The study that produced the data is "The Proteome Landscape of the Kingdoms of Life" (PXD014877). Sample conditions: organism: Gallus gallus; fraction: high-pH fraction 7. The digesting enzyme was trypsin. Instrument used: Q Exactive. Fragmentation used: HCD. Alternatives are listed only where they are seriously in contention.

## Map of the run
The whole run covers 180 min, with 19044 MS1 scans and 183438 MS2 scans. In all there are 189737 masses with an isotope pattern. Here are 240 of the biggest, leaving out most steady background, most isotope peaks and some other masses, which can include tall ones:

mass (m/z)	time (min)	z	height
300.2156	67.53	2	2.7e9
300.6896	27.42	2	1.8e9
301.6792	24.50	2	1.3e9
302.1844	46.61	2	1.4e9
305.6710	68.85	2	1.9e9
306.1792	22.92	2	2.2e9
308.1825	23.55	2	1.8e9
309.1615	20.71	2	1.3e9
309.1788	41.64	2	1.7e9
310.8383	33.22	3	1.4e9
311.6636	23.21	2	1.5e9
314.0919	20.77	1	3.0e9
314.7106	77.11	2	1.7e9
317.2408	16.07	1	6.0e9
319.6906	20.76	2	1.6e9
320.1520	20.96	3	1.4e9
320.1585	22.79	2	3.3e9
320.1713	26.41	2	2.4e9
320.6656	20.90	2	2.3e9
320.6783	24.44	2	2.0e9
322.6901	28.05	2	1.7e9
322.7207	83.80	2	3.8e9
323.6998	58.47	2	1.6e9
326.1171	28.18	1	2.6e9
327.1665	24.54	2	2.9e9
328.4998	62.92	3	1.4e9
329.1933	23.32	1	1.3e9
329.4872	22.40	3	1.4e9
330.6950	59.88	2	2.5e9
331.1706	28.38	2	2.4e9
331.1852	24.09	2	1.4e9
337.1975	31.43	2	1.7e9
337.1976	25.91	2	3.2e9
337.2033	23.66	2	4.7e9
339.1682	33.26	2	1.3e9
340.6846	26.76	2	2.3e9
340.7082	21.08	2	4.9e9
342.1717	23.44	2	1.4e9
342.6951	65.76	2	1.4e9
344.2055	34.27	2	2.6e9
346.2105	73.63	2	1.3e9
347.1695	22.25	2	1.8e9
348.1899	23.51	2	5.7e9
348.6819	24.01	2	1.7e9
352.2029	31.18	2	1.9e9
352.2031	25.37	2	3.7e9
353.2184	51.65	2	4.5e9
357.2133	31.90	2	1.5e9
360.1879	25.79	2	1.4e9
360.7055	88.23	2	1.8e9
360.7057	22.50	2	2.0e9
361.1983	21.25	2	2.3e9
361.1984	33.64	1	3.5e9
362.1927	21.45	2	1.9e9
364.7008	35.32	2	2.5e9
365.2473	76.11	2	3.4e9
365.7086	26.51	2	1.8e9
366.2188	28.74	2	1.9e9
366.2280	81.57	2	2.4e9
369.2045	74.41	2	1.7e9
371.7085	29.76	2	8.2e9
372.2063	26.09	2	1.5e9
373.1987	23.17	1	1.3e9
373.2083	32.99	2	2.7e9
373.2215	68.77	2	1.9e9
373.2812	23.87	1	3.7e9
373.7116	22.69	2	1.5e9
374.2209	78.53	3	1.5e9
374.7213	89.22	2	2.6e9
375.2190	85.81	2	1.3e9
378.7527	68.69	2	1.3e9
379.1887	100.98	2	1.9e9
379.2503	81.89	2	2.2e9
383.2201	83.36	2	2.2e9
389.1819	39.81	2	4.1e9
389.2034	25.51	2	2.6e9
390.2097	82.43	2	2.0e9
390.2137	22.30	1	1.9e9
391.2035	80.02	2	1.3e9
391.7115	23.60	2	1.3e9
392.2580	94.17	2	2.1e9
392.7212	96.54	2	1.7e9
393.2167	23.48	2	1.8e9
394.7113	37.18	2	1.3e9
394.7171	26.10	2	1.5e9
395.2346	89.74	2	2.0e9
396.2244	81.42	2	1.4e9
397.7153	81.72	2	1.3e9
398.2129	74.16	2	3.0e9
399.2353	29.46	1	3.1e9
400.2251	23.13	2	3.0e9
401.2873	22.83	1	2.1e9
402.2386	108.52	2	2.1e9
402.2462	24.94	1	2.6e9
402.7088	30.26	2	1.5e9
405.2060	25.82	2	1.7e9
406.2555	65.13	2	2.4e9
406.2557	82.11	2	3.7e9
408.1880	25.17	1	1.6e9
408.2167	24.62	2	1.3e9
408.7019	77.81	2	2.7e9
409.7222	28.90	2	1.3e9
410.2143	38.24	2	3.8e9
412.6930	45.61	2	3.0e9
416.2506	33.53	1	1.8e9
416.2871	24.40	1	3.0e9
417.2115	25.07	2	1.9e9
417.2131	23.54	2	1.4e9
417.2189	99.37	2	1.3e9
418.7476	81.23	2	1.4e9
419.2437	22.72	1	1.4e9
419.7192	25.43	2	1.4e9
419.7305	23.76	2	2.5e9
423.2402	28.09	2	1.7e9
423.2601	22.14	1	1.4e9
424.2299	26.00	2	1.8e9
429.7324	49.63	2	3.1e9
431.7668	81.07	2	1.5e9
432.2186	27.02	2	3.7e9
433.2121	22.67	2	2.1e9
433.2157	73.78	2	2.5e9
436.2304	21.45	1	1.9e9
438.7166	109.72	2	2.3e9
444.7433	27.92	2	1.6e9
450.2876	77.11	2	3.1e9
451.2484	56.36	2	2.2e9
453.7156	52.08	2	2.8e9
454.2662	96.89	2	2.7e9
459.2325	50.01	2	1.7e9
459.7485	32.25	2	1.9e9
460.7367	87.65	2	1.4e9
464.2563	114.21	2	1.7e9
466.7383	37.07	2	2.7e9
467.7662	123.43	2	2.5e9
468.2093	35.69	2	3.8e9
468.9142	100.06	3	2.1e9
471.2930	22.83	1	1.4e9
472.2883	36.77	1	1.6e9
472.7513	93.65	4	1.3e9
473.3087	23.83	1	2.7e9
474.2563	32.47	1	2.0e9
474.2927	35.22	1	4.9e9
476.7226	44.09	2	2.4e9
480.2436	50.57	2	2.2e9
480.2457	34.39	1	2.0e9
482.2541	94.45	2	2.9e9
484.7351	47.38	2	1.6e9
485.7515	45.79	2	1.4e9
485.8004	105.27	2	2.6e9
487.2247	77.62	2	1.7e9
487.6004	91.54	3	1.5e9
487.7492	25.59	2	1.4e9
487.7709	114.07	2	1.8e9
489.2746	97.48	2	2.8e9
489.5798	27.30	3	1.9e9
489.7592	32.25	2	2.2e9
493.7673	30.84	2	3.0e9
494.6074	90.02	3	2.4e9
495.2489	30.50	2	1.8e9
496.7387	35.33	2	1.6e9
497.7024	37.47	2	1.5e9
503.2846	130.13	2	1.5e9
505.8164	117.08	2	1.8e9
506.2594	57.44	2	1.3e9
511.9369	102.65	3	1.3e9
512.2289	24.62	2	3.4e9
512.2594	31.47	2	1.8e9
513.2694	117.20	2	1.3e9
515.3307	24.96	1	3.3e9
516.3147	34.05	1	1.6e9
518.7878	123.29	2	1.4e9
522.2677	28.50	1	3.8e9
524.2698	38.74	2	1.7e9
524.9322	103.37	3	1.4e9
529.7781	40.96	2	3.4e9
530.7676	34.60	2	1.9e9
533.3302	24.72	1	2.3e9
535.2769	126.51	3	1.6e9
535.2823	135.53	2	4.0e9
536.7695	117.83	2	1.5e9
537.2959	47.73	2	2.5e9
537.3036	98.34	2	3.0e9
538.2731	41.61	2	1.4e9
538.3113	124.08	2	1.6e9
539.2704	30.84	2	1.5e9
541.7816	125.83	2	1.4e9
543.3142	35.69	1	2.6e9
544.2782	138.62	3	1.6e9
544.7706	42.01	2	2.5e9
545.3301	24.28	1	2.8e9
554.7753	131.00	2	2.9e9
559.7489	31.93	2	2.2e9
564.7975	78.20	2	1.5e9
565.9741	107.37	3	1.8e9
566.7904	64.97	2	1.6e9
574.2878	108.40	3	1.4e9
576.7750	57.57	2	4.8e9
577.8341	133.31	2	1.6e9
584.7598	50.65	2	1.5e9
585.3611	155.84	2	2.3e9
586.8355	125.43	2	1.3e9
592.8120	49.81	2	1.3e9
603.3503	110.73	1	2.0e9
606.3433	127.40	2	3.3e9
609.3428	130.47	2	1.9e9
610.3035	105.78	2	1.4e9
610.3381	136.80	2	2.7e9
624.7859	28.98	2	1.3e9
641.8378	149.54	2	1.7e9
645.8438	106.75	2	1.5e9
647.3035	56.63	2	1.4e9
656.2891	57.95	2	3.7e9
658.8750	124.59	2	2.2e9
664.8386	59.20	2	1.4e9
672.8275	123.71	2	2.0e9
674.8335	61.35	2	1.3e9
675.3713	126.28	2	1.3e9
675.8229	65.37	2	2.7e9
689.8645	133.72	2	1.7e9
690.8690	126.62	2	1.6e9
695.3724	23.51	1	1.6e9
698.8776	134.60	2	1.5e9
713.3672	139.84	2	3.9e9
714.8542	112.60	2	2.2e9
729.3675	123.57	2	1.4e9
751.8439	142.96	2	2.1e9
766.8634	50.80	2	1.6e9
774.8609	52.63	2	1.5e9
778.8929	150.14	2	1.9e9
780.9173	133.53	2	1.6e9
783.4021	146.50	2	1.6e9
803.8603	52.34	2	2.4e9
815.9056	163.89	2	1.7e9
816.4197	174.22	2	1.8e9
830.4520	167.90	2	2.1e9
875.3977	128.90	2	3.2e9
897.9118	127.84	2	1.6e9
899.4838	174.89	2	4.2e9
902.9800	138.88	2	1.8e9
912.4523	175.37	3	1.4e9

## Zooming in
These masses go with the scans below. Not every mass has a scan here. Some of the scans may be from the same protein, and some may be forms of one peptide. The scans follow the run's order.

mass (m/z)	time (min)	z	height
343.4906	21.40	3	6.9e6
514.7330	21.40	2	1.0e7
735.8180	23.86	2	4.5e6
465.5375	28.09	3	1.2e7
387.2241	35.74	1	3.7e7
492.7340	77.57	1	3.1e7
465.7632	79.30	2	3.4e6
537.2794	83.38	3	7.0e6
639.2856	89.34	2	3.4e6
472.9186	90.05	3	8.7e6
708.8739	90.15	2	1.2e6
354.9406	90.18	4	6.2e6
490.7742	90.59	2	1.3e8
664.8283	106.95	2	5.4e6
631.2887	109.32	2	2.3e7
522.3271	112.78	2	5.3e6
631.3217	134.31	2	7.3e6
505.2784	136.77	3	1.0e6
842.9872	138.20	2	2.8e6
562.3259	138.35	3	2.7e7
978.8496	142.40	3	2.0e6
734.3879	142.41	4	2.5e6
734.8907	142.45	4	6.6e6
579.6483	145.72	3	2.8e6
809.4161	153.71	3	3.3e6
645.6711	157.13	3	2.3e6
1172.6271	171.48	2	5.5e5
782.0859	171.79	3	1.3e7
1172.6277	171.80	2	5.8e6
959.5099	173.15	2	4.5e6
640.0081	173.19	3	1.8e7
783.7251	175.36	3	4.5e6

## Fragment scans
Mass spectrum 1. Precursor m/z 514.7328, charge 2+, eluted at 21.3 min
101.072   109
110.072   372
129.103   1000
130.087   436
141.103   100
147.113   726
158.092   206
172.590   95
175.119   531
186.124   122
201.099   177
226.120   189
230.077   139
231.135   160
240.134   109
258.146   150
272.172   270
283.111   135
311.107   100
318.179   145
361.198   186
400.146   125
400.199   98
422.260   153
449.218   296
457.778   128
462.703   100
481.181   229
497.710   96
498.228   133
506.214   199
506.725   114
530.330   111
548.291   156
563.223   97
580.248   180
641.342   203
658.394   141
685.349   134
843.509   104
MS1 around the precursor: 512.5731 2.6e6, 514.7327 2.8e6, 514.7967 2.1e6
Best hit: NDNHVMGNK [firm]
Peak labels: 129.103 y(1)-H2O | 147.113 y(1) | 130.087 y(1)-NH3 | 110.072 H immonium | 449.218 y(4) | 481.181 b(4) | 506.214 p-NH3++ | 580.248 b(5) | 548.291 y(5) | 318.179 y(3) | 230.077 b(2) | 685.349 y(6) | 400.199 y(7)++ | 563.223 b(5)-NH3

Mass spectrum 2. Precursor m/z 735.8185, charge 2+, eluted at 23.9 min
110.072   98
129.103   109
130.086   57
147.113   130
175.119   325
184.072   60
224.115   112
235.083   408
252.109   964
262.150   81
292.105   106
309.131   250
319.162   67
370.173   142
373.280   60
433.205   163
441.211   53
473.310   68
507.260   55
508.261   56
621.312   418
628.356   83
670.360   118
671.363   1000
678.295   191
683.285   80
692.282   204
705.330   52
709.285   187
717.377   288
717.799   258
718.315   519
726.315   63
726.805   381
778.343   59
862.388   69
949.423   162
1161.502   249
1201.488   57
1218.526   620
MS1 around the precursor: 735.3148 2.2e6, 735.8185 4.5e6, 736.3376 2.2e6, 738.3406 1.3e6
Best hit: NHGPDSGIGSDNGDK isolated at M+1 [firm]
Peak labels: 252.109 b(2) | 1218.526 y(13) | 235.083 b(2)-NH3 | 726.805 p-NH3++ | 309.131 b(3) | 1161.502 y(12) | 692.282 y(7) | 678.295 y(14)++ | 433.205 y(4) | 949.423 y(10) | 147.113 y(1) | 224.115 a(2) | 129.103 y(1)-H2O | 292.105 b(3)-NH3 | 110.072 H immonium | 862.388 y(9) | 319.162 y(3) | 726.315 p-H2O++ | 778.343 b(8) | 130.086 y(1)-NH3 | 1201.488 y(13)-NH3

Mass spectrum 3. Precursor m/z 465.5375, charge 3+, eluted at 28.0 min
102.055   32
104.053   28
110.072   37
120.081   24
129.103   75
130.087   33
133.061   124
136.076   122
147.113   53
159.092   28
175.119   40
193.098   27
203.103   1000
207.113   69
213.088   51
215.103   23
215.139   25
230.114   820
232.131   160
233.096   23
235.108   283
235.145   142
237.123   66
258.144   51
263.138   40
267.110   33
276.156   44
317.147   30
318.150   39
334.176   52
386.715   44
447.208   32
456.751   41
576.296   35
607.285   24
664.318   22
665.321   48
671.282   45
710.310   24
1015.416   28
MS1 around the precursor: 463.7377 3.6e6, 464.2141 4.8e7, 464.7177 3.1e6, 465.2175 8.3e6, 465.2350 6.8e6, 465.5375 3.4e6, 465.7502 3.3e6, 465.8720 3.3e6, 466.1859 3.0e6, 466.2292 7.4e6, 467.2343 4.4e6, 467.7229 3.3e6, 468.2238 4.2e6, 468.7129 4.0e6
Best hit: IEHHEDWGDEK [good]
Peak labels: 129.103 y(1)-H2O | 147.113 y(1) | 258.144 y(2)-H2O | 276.156 y(2) | 110.072 H immonium | 130.087 y(1)-NH3 | 102.055 E immonium | 159.092 W immonium | 1015.416 y(8) | 215.139 a(2)

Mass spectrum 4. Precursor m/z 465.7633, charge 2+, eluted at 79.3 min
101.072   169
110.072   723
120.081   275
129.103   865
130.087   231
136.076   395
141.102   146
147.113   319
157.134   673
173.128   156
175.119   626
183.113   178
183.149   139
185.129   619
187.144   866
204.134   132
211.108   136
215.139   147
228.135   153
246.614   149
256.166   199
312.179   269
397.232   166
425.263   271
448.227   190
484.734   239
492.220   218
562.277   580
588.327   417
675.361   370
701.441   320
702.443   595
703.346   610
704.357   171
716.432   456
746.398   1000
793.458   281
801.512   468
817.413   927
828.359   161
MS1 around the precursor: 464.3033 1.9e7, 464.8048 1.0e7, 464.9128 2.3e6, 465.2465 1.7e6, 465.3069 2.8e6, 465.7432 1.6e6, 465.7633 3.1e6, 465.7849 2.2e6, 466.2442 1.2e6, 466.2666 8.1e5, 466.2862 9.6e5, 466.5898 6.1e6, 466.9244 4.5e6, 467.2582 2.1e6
Best hit: LAAINC[Carbamidomethyl]LR [good]
Peak labels: 746.398 y(6) | 157.134 a(2) | 175.119 y(1) | 185.129 b(2) | 562.277 y(4) | 675.361 y(5) | 256.166 b(3)

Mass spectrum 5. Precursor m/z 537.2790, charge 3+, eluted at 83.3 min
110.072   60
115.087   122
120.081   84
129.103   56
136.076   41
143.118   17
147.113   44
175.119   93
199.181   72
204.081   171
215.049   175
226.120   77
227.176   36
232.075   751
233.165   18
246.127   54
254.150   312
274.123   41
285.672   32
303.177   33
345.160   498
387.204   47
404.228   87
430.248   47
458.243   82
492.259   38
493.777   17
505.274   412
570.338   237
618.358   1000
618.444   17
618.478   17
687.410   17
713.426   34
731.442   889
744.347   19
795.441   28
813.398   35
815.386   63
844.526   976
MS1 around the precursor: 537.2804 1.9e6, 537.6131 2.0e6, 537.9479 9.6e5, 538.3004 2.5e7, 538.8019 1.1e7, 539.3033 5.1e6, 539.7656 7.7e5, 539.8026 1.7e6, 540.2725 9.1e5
Best hit: QHPYFAAPQPGIQR [tentative]
Peak labels: 570.338 y(5) | 175.119 y(1) | 120.081 F immonium | 815.386 b(7) | 110.072 H immonium | 136.076 Y immonium | 303.177 y(2) | 285.672 y(5)++ | 795.441 y(7) | 744.347 b(6)

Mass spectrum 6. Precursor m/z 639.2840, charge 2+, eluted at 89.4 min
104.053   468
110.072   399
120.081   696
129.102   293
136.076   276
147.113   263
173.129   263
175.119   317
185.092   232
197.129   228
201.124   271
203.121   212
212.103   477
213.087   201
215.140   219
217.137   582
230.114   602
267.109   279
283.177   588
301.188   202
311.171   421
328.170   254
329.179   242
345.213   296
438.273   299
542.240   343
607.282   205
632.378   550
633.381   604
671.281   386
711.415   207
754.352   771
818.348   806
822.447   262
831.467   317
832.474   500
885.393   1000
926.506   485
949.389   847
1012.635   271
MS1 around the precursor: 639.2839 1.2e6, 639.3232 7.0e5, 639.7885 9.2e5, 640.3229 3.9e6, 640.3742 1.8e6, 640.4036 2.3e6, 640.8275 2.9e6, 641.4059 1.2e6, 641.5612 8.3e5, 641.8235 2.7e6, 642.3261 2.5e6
Best hit: AGTVMFEYGM[Oxidation]R [firm]
Peak labels: 885.393 y(7)-CH4SO | 949.389 y(7) | 818.348 y(6) | 754.352 y(6)-CH4SO | 120.081 F immonium | 230.114 b(3) | 212.103 b(3)-H2O | 104.053 M immonium | 311.171 b(4)-H2O | 671.281 y(5) | 542.240 y(4) | 175.119 y(1) | 136.076 Y immonium | 329.179 b(4) | 607.282 b(6) | 301.188 a(4)

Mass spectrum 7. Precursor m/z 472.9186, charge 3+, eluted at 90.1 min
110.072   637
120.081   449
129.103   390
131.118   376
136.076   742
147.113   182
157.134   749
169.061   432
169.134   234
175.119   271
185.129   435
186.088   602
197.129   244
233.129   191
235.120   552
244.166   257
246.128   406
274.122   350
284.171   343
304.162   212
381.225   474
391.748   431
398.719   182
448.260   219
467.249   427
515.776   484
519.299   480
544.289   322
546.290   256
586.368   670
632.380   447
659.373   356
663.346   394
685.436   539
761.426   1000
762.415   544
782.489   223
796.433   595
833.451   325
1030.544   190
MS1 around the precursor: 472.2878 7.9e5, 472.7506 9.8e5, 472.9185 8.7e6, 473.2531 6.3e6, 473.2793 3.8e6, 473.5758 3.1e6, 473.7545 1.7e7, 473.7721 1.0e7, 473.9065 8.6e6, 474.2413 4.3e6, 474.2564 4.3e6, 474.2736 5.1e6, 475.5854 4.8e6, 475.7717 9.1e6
Best hit: LC[Carbamidomethyl]LPHHILEER [firm]
Peak labels: 110.072 H immonium | 796.433 y(6) | 515.776 y(8)++ | 467.249 y(7)++ | 246.128 a(2) | 659.373 y(5) | 274.122 b(2) | 175.119 y(1) | 546.290 y(4) | 304.162 y(2) | 1030.544 y(8) | 398.719 y(6)++

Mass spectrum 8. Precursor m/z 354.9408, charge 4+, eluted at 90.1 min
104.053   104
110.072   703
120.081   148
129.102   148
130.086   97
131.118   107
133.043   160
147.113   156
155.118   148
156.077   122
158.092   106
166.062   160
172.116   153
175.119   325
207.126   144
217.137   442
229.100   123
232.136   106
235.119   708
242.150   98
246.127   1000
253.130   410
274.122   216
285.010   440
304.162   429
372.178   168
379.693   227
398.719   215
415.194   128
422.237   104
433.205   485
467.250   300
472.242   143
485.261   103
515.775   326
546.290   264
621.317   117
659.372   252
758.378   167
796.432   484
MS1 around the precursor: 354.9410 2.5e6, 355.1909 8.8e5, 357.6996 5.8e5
The same neutral mass as scan 7, at another charge and at about the same time. Shared peaks include that scan's y(1), y(2), y(4), y(5), y(6), y(6)++, y(7)++ and y(8)++.
Best hit: LC[Carbamidomethyl]LPHHILEER [firm]
Peak labels: 246.127 a(2) | 235.119 internal PH | 110.072 H immonium | 433.205 y(3) | 796.432 y(6) | 304.162 y(2) | 515.775 y(8)++ | 175.119 y(1) | 467.250 y(7)++ | 546.290 y(4) | 659.372 y(5) | 379.693 b(6)++ | 274.122 b(2) | 398.719 y(6)++ | 372.178 internal PHH | 758.378 b(6) | 133.043 C(cam) immonium | 207.126 internal PH-CO | 415.194 y(3)-H2O | 621.317 b(5) | 158.092 y(1)-NH3 | 485.261 internal LPHH

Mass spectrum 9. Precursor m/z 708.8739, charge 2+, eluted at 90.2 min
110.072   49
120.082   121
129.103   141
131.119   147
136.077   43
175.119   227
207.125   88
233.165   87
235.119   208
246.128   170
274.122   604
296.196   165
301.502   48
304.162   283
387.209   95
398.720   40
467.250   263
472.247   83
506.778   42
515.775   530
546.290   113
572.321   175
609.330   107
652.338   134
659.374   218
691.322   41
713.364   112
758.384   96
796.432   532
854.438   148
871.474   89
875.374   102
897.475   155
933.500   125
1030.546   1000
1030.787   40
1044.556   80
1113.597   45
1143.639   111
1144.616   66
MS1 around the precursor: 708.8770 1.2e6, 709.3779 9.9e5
The same neutral mass as scan 7, at another charge and at about the same time. The peaks in common include that scan's y(2), y(4), y(5), y(6), y(6)++, y(7)++, y(8) and y(8)++.
Best hit: LC[Carbamidomethyl]LPHHILEER [firm]
Peak labels: 1030.546 y(8) | 274.122 b(2) | 796.432 y(6) | 515.775 y(8)++ | 304.162 y(2) | 467.250 y(7)++ | 175.119 y(1) | 659.374 y(5) | 235.119 internal PH | 572.321 y(9)++ | 246.128 a(2) | 652.338 y(10)++ | 933.500 y(7) | 546.290 y(4) | 1143.639 y(9) | 758.384 b(6) | 387.209 b(3) | 871.474 b(7) | 207.125 internal PH-CO | 110.072 H immonium | 1113.597 b(9) | 506.778 y(8)-H2O++ | 398.720 y(6)++

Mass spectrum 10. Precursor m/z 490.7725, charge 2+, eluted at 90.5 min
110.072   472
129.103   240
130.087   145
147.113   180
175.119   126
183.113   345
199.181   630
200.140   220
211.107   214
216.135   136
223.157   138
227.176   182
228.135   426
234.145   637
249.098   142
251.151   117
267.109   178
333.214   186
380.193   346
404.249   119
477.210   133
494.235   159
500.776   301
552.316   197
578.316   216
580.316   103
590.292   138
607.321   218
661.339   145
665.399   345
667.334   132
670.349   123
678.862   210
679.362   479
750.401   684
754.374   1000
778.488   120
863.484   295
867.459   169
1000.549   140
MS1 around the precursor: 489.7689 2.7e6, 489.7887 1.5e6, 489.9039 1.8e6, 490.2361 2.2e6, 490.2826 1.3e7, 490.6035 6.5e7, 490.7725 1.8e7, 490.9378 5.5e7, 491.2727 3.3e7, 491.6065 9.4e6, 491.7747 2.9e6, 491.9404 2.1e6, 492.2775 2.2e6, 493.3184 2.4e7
Best hit: LLSSYLER [good]
Peak labels: 754.374 y(6) | 199.181 a(2) | 227.176 b(2) | 867.459 y(7) | 175.119 y(1) | 580.316 y(4)
Another precursor seems to contribute: LNLEHIATSSAVSK, charge 3, m/z 490.60; its peaks: 147.113 y(1) | 228.135 b(2) | 234.145 y(2) | 333.214 y(3) | 404.249 y(4) | 578.316 y(6) | 607.321 b(5) | 679.362 y(7) | 750.401 y(8) | 863.484 y(9) | 1000.549 y(10)

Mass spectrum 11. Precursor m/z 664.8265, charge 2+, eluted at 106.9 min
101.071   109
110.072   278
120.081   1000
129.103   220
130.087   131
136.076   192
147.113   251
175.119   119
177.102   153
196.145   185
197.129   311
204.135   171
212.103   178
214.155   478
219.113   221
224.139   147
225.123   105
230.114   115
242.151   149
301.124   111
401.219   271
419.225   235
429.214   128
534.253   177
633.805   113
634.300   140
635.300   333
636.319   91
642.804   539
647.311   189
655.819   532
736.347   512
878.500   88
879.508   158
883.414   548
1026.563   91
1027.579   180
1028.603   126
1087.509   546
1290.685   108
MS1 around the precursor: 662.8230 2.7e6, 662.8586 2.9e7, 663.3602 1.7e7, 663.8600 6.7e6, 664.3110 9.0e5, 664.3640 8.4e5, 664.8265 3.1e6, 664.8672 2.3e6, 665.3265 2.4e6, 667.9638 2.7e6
Best hit: QLGFFTTDSQGK [firm]
Peak labels: 120.081 F immonium | 883.414 y(8) | 1087.509 y(10) | 655.819 p-H2O++ | 736.347 y(7) | 214.155 a(2) | 635.300 y(6) | 401.219 y(4)-H2O | 147.113 y(1) | 419.225 y(4) | 129.103 y(1)-H2O | 534.253 y(5) | 204.135 y(2) | 242.151 b(2) | 224.139 b(2)-H2O | 130.087 y(1)-NH3 | 429.214 b(4)-NH3 | 101.071 a(1) | 225.123 b(2)-NH3

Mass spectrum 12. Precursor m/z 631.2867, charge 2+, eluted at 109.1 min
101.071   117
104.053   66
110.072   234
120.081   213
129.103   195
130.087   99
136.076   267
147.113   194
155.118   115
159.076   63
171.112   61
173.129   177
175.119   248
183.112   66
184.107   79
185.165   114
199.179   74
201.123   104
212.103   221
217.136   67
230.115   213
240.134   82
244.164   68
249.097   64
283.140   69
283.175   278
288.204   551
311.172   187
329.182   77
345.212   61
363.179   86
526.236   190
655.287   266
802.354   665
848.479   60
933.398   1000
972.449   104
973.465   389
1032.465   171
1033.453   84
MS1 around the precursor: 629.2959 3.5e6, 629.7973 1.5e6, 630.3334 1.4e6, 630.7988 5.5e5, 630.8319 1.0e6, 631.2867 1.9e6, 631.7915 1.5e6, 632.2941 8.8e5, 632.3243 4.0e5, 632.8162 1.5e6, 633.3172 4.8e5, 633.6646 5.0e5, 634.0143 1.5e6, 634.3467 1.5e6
Relative to scan 6, this peptide measures about 15.99 Da lighter. Recurring here: scan 6's b(3), b(4) and y(1). Shifted by that mass: that scan's y(5) to 655.287, y(6) to 802.354, y(7) to 933.398.
Best hit: AGTVMFEYGMR [firm]
Peak labels: 933.398 y(7) | 802.354 y(6) | 136.076 Y immonium | 655.287 y(5) | 175.119 y(1) | 212.103 b(3)-H2O | 230.115 b(3) | 120.081 F immonium | 311.172 b(4)-H2O | 173.129 internal TV-CO | 1032.465 y(8) | 101.071 a(2) | 201.123 internal TV | 363.179 y(3) | 329.182 b(4) | 104.053 M immonium | 183.112 internal TV-H2O | 159.076 internal GT

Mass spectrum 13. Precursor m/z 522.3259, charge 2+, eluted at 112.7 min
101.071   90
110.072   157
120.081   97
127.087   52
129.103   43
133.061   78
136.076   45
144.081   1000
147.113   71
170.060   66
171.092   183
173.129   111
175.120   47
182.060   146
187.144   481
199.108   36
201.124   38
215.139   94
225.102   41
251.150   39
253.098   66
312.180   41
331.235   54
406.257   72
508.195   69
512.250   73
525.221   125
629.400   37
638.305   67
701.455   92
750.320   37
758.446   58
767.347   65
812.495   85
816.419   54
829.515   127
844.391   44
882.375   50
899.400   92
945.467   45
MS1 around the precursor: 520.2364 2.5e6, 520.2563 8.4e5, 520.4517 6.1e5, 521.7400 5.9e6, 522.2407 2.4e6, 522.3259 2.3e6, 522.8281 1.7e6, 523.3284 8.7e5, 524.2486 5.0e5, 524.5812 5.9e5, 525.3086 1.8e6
Best hit: TIQGLTVALK [good]
Peak labels: 187.144 a(2) | 829.515 y(8) | 215.139 b(2) | 701.455 y(7) | 101.071 Q immonium | 812.495 y(8)-NH3 | 406.257 y(8)-H2O++ | 147.113 y(1) | 331.235 y(3) | 129.103 y(1)-H2O

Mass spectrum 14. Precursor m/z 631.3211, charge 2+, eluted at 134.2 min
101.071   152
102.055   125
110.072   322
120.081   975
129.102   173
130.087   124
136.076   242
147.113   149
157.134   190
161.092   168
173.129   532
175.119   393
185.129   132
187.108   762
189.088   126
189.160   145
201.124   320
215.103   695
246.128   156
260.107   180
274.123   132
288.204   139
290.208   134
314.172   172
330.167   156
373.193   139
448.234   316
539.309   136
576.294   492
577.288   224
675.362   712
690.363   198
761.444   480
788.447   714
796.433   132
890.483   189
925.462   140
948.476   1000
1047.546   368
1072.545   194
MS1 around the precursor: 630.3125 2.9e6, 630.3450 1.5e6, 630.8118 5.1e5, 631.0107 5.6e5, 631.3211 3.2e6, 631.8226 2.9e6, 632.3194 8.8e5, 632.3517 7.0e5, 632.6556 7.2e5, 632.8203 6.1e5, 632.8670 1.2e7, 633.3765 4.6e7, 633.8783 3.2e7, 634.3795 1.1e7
Best hit: DVVC[Carbamidomethyl]LVQC[Carbamidomethyl]LR [firm]
Peak labels: 948.476 y(7) | 187.108 a(2) | 788.447 y(6) | 675.362 y(5) | 215.103 b(2) | 576.294 y(4) | 175.119 y(1) | 1047.546 y(8) | 448.234 y(3) | 260.107 internal VC[Carbamidomethyl] | 314.172 b(3) | 246.128 internal C[Carbamidomethyl]L-CO | 101.071 Q immonium | 288.204 y(2) | 373.193 internal VC[Carbamidomethyl]L | 274.123 internal C[Carbamidomethyl]L

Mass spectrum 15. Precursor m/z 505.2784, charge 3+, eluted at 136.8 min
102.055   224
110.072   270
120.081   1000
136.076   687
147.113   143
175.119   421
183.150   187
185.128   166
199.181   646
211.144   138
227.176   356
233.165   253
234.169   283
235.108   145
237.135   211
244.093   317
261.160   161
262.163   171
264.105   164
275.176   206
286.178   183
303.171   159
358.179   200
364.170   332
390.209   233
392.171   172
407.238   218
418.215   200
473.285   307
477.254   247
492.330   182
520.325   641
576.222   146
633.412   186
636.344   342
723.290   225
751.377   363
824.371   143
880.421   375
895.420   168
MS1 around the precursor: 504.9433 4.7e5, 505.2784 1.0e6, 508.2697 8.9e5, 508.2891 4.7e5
Best hit: HVLGLIEDYNALR isolated at M+1 [firm]
Peak labels: 136.076 Y immonium | 520.325 b(5) | 175.119 y(1) | 880.421 y(7) | 751.377 y(6) | 636.344 y(5) | 473.285 y(4) | 110.072 H immonium | 102.055 E immonium | 407.238 b(4) | 237.135 b(2) | 633.412 b(6) | 492.330 a(5)

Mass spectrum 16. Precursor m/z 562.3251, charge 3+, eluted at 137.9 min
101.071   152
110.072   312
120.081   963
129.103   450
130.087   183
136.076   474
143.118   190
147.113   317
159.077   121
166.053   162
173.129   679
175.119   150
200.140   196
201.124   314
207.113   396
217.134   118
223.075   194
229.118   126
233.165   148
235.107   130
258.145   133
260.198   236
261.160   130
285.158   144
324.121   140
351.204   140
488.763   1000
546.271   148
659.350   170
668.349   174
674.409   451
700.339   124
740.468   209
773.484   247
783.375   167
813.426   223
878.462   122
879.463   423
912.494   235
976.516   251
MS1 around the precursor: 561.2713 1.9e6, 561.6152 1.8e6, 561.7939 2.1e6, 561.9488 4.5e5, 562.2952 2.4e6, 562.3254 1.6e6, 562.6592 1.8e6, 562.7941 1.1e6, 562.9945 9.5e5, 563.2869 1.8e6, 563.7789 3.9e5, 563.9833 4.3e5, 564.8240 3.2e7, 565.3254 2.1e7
Best hit: LPPHDVPGVVSVVELK [good]
Peak labels: 674.409 y(6) | 129.103 y(1)-H2O | 147.113 y(1) | 110.072 H immonium | 773.484 y(7) | 260.198 y(2) | 912.494 b(9) | 813.426 b(8) | 130.087 y(1)-NH3 | 659.350 b(6) | 546.271 internal PPHDV

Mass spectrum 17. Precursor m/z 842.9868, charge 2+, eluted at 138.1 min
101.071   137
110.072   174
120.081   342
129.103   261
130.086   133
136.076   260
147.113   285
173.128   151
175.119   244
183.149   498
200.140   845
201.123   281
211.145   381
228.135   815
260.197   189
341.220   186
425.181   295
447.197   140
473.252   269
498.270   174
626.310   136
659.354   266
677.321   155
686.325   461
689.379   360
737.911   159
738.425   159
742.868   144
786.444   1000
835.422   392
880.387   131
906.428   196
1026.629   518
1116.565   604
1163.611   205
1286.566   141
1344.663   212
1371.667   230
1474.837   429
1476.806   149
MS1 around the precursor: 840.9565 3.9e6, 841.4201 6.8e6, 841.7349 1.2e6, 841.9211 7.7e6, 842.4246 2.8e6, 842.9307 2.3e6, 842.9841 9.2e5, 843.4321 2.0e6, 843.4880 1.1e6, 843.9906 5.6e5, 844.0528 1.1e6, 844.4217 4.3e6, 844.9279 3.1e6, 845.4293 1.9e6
Same neutral mass as scan 16, at another charge and at about the same time. Shared peaks include that scan's b(6), y(1) and y(2).
Best hit: LPPHDVPGVVSVVELK [good]
Peak labels: 786.444 y(15)++ | 1026.629 y(10) | 183.149 a(2) | 1474.837 y(14) | 211.145 b(2) | 689.379 y(13)++ | 147.113 y(1) | 659.354 b(6) | 129.103 y(1)-H2O | 260.197 y(2) | 110.072 H immonium | 737.911 y(14)++ | 447.197 internal PPHD | 130.086 y(1)-NH3

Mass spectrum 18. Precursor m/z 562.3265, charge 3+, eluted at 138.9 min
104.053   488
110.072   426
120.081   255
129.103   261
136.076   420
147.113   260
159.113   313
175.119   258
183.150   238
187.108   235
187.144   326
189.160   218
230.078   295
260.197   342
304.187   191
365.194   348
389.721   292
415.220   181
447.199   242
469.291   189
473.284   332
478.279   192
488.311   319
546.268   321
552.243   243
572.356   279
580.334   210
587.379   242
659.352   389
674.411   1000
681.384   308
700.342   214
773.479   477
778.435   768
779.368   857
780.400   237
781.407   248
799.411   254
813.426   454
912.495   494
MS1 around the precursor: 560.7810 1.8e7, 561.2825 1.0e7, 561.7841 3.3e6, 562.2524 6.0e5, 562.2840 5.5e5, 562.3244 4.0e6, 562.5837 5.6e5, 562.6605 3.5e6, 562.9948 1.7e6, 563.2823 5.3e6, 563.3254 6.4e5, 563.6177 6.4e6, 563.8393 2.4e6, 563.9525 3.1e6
Same neutral mass as scan 17, in a different charge state. The peaks in common include that scan's b(6), y(1) and y(2).
Best hit: LPPHDVPGVVSVVELK [firm]
Peak labels: 674.411 y(6) | 912.495 b(9) | 773.479 y(7) | 813.426 b(8) | 110.072 H immonium | 659.352 b(6) | 260.197 y(2) | 546.268 internal PPHDV | 488.311 y(4) | 129.103 y(1)-H2O | 147.113 y(1) | 587.379 y(5) | 447.199 internal PPHD | 183.150 a(2) | 415.220 internal SVVE

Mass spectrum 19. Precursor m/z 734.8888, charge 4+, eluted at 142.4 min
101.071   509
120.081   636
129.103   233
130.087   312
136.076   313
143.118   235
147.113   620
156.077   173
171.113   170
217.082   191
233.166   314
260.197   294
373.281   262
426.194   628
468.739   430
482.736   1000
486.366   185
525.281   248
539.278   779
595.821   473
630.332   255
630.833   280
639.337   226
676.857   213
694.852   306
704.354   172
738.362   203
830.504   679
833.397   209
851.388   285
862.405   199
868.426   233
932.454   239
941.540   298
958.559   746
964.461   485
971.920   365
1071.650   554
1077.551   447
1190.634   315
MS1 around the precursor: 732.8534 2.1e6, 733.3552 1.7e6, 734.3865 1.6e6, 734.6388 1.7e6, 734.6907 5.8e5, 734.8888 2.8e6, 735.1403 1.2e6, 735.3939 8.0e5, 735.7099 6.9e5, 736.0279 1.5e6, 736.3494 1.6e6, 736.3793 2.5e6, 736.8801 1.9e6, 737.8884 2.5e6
Best hit: AVEHHYNILLSESNQQLQSQELLIK isolated at M+2 [firm]
Peak labels: 482.736 b(8)++ | 539.278 b(9)++ | 958.559 y(8) | 830.504 y(7) | 426.194 b(7)++ | 147.113 y(1) | 1071.650 y(9) | 101.071 Q immonium | 964.461 b(8) | 595.821 b(10)++ | 1077.551 b(9) | 1190.634 b(10) | 136.076 Y immonium | 130.087 y(1)-NH3 | 694.852 b(12)-H2O++ | 941.540 y(8)-NH3 | 260.197 y(2) | 851.388 b(7) | 630.833 b(11)-H2O++ 13C | 373.281 y(3) | 630.332 b(11)-H2O++ | 932.454 b(16)++ | 143.118 a(2) | 129.103 y(1)-H2O | 868.426 b(15)++ | 639.337 b(11)++ | 738.362 b(13)-H2O++ | 217.082 internal SE | 486.366 y(4) | 171.113 b(2)

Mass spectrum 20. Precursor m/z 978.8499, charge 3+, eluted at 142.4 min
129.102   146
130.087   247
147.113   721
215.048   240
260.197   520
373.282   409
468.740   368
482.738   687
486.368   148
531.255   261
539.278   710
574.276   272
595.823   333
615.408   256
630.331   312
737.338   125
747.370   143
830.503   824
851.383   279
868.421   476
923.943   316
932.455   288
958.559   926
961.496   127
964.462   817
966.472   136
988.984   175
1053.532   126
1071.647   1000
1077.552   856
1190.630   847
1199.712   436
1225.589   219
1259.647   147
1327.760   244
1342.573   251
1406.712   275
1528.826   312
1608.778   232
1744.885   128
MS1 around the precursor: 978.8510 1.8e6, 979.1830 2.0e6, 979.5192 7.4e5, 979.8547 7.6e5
Best hit: AVEHHYNILLSESNQQLQSQELLIK [firm]
Peak labels: 1071.647 y(9) | 958.559 y(8) | 1077.552 b(9) | 1190.630 b(10) | 830.503 y(7) | 964.462 b(8) | 147.113 y(1) | 539.278 b(9)++ | 482.738 b(8)++ | 260.197 y(2) | 868.421 b(15)++ | 1199.712 y(10) | 373.282 y(3) | 595.823 b(10)++ | 923.943 b(16)-NH3++ | 630.331 b(11)-H2O++ | 1528.826 y(13) | 932.455 b(16)++ | 851.383 b(7) | 1406.712 b(12) | 574.276 b(5) | 615.408 y(5) | 130.087 y(1)-NH3 | 1327.760 y(11) | 988.984 b(17)++ | 486.368 y(4) | 1259.647 b(11)-H2O | 129.102 y(1)-H2O | 747.370 b(13)++ | 1744.885 y(15) | 737.338 b(6)

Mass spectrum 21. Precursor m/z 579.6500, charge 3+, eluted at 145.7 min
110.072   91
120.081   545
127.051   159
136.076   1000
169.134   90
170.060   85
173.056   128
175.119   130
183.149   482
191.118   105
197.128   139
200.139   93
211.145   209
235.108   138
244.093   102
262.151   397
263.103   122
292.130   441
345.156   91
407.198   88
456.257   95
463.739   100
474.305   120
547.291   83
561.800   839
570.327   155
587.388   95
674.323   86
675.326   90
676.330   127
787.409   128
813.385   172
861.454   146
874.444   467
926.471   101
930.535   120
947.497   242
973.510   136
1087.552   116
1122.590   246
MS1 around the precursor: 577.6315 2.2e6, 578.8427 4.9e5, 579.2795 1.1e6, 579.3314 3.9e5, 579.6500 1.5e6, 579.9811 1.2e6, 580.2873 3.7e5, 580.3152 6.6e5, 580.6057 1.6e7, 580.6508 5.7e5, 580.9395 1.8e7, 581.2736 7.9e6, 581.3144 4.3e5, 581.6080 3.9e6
Best hit: AGYIPIPVIHEGIDSR [firm]
Peak labels: 136.076 Y immonium | 561.800 y(10)++ | 183.149 internal IP-CO | 292.130 b(3) | 262.151 y(2) | 1122.590 y(10) | 211.145 internal IP | 813.385 y(7) | 197.128 internal PV | 175.119 y(1) | 676.330 y(6) | 926.471 y(8) | 463.739 y(8)++ | 110.072 H immonium | 169.134 internal PV-CO | 407.198 y(7)++
Another precursor seems to contribute: GDAFDFNVSLQDHFK, charge 3, m/z 580.61; its peaks: 173.056 b(2) | 244.093 b(3) | 674.323 y(5) | 787.409 y(6) | 874.444 y(7) | 973.510 y(8) | 1087.552 y(9)

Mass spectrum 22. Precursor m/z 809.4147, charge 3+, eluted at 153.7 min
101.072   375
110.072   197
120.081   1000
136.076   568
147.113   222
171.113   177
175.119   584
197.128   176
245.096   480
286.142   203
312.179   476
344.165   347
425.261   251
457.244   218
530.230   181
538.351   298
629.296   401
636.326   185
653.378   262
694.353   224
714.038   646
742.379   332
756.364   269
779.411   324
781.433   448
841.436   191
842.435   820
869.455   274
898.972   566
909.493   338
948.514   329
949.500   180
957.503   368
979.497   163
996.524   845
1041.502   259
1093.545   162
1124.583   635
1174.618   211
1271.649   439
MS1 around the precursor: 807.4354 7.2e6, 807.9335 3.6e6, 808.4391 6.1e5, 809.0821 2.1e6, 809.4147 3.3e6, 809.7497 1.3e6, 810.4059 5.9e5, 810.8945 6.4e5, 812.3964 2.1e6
Best hit: LGDPM[Oxidation]VLGGGQLFQSQQDLLHR isolated at M+1 [firm]
Peak labels: 120.081 F immonium | 996.524 y(8) | 842.435 y(15)++ | 714.038 y(19)+++ | 1124.583 y(9) | 175.119 y(1) | 898.972 y(16)++ | 245.096 internal PM[Oxidation] | 312.179 y(2) | 781.433 y(6) | 1271.649 y(10) | 629.296 b(6) | 101.072 Q immonium | 344.165 internal PM[Oxidation]V | 909.493 y(7) | 742.379 b(7) | 948.514 y(17)++ | 538.351 y(4) | 653.378 y(5) | 1041.502 b(11) | 425.261 y(3) | 286.142 b(3) | 110.072 H immonium | 636.326 y(10)++ | 530.230 b(5) | 171.113 b(2) | 979.497 y(8)-NH3

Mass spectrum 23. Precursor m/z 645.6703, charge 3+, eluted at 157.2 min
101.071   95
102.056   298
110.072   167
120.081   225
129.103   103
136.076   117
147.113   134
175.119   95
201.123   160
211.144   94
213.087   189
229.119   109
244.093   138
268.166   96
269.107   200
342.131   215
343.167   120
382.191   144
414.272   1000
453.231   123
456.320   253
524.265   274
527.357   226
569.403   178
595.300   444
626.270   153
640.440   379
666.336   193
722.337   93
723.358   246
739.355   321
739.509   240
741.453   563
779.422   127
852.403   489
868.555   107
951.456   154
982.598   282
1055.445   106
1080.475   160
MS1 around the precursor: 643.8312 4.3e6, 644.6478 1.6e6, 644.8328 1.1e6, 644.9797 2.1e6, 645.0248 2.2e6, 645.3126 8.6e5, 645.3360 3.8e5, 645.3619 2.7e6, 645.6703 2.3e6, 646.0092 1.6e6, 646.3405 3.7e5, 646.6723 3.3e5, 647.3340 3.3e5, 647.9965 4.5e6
Best hit: NNLHM[Oxidation]LPDELGDLPLVK isolated at M+1 [good]
Peak labels: 741.453 y(7) | 739.355 b(6) | 102.056 E immonium | 456.320 y(4) | 342.131 internal PDE | 569.403 y(5) | 110.072 H immonium | 1080.475 b(9) | 626.270 b(5) | 147.113 y(1) | 129.103 y(1)-H2O | 722.337 b(6)-NH3

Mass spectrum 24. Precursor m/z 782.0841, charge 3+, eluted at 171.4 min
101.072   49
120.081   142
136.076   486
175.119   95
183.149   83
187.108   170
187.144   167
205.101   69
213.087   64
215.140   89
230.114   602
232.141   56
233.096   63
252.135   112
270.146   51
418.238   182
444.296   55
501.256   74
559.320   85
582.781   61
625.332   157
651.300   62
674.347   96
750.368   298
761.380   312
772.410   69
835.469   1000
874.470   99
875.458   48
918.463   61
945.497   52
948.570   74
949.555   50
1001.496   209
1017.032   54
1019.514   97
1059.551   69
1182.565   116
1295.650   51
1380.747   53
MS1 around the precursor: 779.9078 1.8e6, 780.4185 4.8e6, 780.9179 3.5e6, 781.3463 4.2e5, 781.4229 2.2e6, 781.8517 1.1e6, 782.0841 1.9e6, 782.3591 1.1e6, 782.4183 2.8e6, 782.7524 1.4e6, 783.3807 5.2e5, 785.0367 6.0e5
Best hit: TIPPPETEVPATYIPISVTYR [good]
Peak labels: 835.469 y(7) | 136.076 Y immonium | 418.238 y(7)++ | 187.108 internal SV | 187.144 a(2) | 625.332 y(5) | 252.135 internal PAT-H2O | 175.119 y(1) | 215.140 b(2) | 651.300 internal PPPETE | 1017.032 y(18)++ | 1380.747 y(12) | 270.146 internal PAT

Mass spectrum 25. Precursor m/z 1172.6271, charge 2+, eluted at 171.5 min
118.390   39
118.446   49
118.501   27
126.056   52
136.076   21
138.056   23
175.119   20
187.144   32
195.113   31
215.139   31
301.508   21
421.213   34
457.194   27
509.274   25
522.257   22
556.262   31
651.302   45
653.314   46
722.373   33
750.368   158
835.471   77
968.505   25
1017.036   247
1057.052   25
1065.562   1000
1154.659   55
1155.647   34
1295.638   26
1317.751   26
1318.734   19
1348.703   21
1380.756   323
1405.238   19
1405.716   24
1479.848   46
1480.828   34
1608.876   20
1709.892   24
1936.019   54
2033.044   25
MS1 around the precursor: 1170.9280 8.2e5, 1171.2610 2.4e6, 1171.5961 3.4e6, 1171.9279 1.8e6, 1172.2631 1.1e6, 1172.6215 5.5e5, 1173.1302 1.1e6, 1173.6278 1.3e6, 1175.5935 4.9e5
The same neutral mass as scan 24, at another charge and at about the same time. The peaks in common include scan 24's b(2), y(1), y(7), y(12) and y(18)++.
Best hit: TIPPPETEVPATYIPISVTYR [good]
Peak labels: 1065.562 y(19)++ | 1380.756 y(12) | 1017.036 y(18)++ | 835.471 y(7) | 1936.019 y(17) | 1479.848 y(13) | 653.314 internal PPETEV | 651.302 internal PPPETE | 421.213 y(3)-H2O | 187.144 a(2) | 195.113 internal PP | 215.139 b(2) | 556.262 internal PETEV | 457.194 internal PETE | 1057.052 y(19)-NH3++ | 2033.044 y(18) | 968.505 y(17)++ | 1709.892 y(15) | 522.257 internal PPPET | 136.076 Y immonium | 1608.876 y(14) | 175.119 y(1)

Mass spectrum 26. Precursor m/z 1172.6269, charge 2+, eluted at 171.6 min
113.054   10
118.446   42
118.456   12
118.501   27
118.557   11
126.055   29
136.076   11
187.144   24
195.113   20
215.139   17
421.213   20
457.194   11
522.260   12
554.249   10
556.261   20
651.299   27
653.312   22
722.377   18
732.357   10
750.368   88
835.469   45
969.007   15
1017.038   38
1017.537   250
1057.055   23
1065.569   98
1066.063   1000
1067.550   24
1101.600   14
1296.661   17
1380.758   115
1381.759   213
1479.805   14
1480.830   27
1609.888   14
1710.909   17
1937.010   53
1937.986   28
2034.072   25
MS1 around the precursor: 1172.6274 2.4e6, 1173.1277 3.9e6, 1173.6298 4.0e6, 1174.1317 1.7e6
Same precursor as scan 25 and at about the same time. Shared peaks include scan 25's b(2), y(7), y(12), y(18)++ and y(19)++.
Best hit: TIPPPETEVPATYIPISVTYR [good]
Peak labels: 1380.758 y(12) | 1065.569 y(19)++ | 835.469 y(7) | 1017.038 y(18)++ | 187.144 a(2) | 1057.055 y(19)-NH3++ | 215.139 b(2) | 136.076 Y immonium

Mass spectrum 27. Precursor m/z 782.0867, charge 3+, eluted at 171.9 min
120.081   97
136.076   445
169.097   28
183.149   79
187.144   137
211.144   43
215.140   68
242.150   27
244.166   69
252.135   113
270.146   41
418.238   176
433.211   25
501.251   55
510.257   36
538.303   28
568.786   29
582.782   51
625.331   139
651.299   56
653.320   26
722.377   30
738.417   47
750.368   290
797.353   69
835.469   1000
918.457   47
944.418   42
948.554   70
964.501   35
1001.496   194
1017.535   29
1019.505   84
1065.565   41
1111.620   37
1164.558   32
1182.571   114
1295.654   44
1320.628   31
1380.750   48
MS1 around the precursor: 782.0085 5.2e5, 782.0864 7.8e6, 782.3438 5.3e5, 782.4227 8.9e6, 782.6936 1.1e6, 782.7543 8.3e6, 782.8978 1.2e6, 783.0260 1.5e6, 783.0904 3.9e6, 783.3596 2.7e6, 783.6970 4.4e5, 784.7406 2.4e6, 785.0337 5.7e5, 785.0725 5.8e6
Same neutral mass as scan 26, at another charge and at about the same time. Recurring here: scan 26's b(2), y(7), y(12) and y(19)++.
Best hit: TIPPPETEVPATYIPISVTYR [good]
Peak labels: 835.469 y(7) | 136.076 Y immonium | 418.238 y(7)++ | 625.331 y(5) | 187.144 a(2) | 252.135 internal PAT-H2O | 183.149 internal IP-CO | 948.554 y(8) | 215.140 b(2) | 651.299 internal PPPETE | 1380.750 y(12) | 738.417 y(6) | 211.144 internal IP | 270.146 internal PAT | 1065.565 y(19)++ | 1111.620 y(9) | 964.501 b(9) | 169.097 internal PA | 538.303 y(4) | 653.320 internal PPETEV | 433.211 internal PATY

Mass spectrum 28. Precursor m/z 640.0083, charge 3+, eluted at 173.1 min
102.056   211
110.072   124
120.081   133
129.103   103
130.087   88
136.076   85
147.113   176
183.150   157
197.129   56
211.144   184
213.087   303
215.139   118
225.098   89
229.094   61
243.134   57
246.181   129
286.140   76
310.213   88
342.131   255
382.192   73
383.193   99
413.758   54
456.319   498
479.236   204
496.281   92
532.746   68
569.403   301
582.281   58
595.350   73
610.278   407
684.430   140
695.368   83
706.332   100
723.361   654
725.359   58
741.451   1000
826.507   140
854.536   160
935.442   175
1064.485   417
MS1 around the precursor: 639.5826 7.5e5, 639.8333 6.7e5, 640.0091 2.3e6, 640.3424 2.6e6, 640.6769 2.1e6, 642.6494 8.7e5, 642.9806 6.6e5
Best hit: NNLHMLPDELGDLPLVK [firm]
Peak labels: 741.451 y(7) | 723.361 b(6) | 456.319 y(4) | 1064.485 b(9) | 610.278 b(5) | 213.087 internal PD | 569.403 y(5) | 342.131 internal PDE | 102.056 E immonium | 479.236 b(4) | 211.144 internal LP | 147.113 y(1) | 935.442 b(8) | 854.536 y(8) | 183.150 internal LP-CO | 684.430 y(6) | 246.181 y(2) | 110.072 H immonium | 215.139 internal EL-CO | 129.103 y(1)-H2O | 706.332 b(6)-NH3 | 383.193 internal GDLP | 130.087 y(1)-NH3 | 310.213 internal PLV | 695.368 a(6) | 286.140 internal LGD | 382.192 internal LHM | 532.746 b(9)++ | 229.094 b(2) | 582.281 a(5) | 243.134 internal EL

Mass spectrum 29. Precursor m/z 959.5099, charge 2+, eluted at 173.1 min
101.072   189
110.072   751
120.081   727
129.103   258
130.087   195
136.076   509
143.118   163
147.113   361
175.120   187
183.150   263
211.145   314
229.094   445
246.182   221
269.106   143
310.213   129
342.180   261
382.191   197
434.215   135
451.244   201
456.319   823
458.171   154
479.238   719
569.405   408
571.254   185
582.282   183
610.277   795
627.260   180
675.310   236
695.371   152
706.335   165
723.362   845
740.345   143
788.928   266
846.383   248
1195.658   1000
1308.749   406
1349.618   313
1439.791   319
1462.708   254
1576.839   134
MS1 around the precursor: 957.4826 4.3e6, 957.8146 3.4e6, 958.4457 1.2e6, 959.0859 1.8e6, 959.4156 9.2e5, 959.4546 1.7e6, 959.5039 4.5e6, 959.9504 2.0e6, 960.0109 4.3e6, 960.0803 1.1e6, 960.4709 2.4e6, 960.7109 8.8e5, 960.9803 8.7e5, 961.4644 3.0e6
Same neutral mass as scan 28, in a different charge state and at about the same time. Recurring here: that scan's b(2), b(4), b(5), b(6), y(1), y(2), y(4) and y(5).
Best hit: NNLHMLPDELGDLPLVK [firm]
Peak labels: 1195.658 y(11) | 723.362 b(6) | 456.319 y(4) | 610.277 b(5) | 110.072 H immonium | 479.238 b(4) | 229.094 b(2) | 569.405 y(5) | 1308.749 y(12) | 147.113 y(1) | 1439.791 y(13) | 211.145 internal LP | 1349.618 b(12) | 788.928 y(14)++ | 183.150 internal LP-CO | 342.180 b(3) | 129.103 y(1)-H2O | 1462.708 b(13) | 675.310 b(12)++ | 246.182 y(2) | 451.244 a(4) | 382.191 internal LHM | 130.087 y(1)-NH3 | 582.282 a(5) | 627.260 internal PDELGD | 706.335 b(6)-NH3 | 695.371 a(6) | 269.106 internal HM | 1576.839 y(14) | 310.213 internal PLV

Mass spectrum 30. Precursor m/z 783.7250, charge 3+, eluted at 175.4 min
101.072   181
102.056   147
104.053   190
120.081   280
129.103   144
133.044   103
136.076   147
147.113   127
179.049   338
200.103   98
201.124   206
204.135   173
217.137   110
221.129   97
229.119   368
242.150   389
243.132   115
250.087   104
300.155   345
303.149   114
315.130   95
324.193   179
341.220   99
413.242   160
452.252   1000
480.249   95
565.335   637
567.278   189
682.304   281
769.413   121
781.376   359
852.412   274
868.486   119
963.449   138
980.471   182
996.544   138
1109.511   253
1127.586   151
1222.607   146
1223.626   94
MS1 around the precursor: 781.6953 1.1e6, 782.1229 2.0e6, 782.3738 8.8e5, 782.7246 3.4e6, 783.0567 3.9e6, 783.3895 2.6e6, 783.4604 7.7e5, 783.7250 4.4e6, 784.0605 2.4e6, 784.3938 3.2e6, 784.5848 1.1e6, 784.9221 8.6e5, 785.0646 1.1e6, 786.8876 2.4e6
Best hit: VEAILENVQMLEQAVDSFEGK [firm]
Peak labels: 229.119 b(2) | 781.376 y(7) | 300.155 b(3) | 682.304 y(6) | 120.081 F immonium | 852.412 y(8) | 1109.511 y(10) | 201.124 a(2) | 104.053 M immonium | 567.278 y(5) | 980.471 y(9) | 101.072 Q immonium | 204.135 y(2) | 413.242 b(4) | 1127.586 b(10) | 102.056 E immonium | 1222.607 y(11) | 129.103 y(1)-H2O | 996.544 b(9) | 963.449 y(9)-NH3 | 147.113 y(1) | 769.413 b(7) | 868.486 b(8) | 200.103 internal QA | 480.249 y(4) | 1223.626 b(11)-NH3

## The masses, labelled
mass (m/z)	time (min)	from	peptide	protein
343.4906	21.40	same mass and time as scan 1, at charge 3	NDNHVMGNK	LRCH2
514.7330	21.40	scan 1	NDNHVMGNK	LRCH2
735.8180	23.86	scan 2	NHGPDSGIGSDNGDK isolated at M+1	LRCH2
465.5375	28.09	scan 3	IEHHEDWGDEK	LRCH2
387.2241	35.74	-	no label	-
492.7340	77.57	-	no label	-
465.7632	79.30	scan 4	LAAINC[Carbamidomethyl]LR	NUP160
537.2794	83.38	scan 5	QHPYFAAPQPGIQR (uncertain)	BAG3, if the peptide is right
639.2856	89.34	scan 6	AGTVMFEYGM[Oxidation]R	NUP160
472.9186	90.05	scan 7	LC[Carbamidomethyl]LPHHILEER	LRCH2
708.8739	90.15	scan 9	LC[Carbamidomethyl]LPHHILEER	LRCH2
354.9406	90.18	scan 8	LC[Carbamidomethyl]LPHHILEER	LRCH2
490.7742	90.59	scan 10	LLSSYLER	NUP160
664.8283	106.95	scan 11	QLGFFTTDSQGK	CDK5RAP2
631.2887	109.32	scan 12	AGTVMFEYGMR	NUP160
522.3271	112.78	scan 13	TIQGLTVALK	CDK5RAP2
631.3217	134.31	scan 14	DVVC[Carbamidomethyl]LVQC[Carbamidomethyl]LR	NUP160
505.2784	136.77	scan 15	HVLGLIEDYNALR isolated at M+1	CDK5RAP2
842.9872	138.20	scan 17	LPPHDVPGVVSVVELK	NUP160
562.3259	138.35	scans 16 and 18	LPPHDVPGVVSVVELK	NUP160
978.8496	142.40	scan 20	AVEHHYNILLSESNQQLQSQELLIK	CDK5RAP2
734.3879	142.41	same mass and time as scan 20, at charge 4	AVEHHYNILLSESNQQLQSQELLIK	CDK5RAP2
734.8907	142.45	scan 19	AVEHHYNILLSESNQQLQSQELLIK isolated at M+2	CDK5RAP2
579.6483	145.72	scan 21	AGYIPIPVIHEGIDSR	BAG3
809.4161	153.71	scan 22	LGDPM[Oxidation]VLGGGQLFQSQQDLLHR isolated at M+1	NUP160
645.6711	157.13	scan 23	NNLHM[Oxidation]LPDELGDLPLVK isolated at M+1	LRCH2
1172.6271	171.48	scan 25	TIPPPETEVPATYIPISVTYR	BAG3
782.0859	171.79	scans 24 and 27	TIPPPETEVPATYIPISVTYR	BAG3
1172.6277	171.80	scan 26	TIPPPETEVPATYIPISVTYR	BAG3
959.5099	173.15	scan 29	NNLHMLPDELGDLPLVK	LRCH2
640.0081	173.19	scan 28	NNLHMLPDELGDLPLVK	LRCH2
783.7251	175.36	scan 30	VEAILENVQMLEQAVDSFEGK	BAG3

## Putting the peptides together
- Scans 1, 2, 3, 7, 8, 9, 23, 28 and 29: 5 peptides of Leucine rich repeats and calponin homology domain containing 2 (LRCH2, A0A8V0Z782). These scans cover residues 243-259, 350-364, 394-402, 452-462 and 749-759 of its 785 residues.
- Scans 4, 6, 10, 12, 14, 16, 17, 18 and 22: 6 peptides of Nucleoporin 160 (NUP160, A0A8V0ZYG0). These scans cover residues 206-221, 536-545, 674-695, 1027-1037, 1056-1063 and 1221-1228 of its 1365 residues.
- Scans 11, 13, 15, 19 and 20: 4 peptides of CDK5 regulatory subunit-associated protein 2 (CDK5RAP2, A0A8V1AGH3). These scans cover residues 441-450, 578-602, 811-822 and 1918-1930 of its 2092 residues.
- Scans 21, 24, 25, 26, 27 and 30: 3 peptides of BAG cochaperone 3 (BAG3, A0A8V0X9C2). These scans cover residues 88-103, 312-332 and 392-412 of its 543 residues. Scan 5 may belong here too.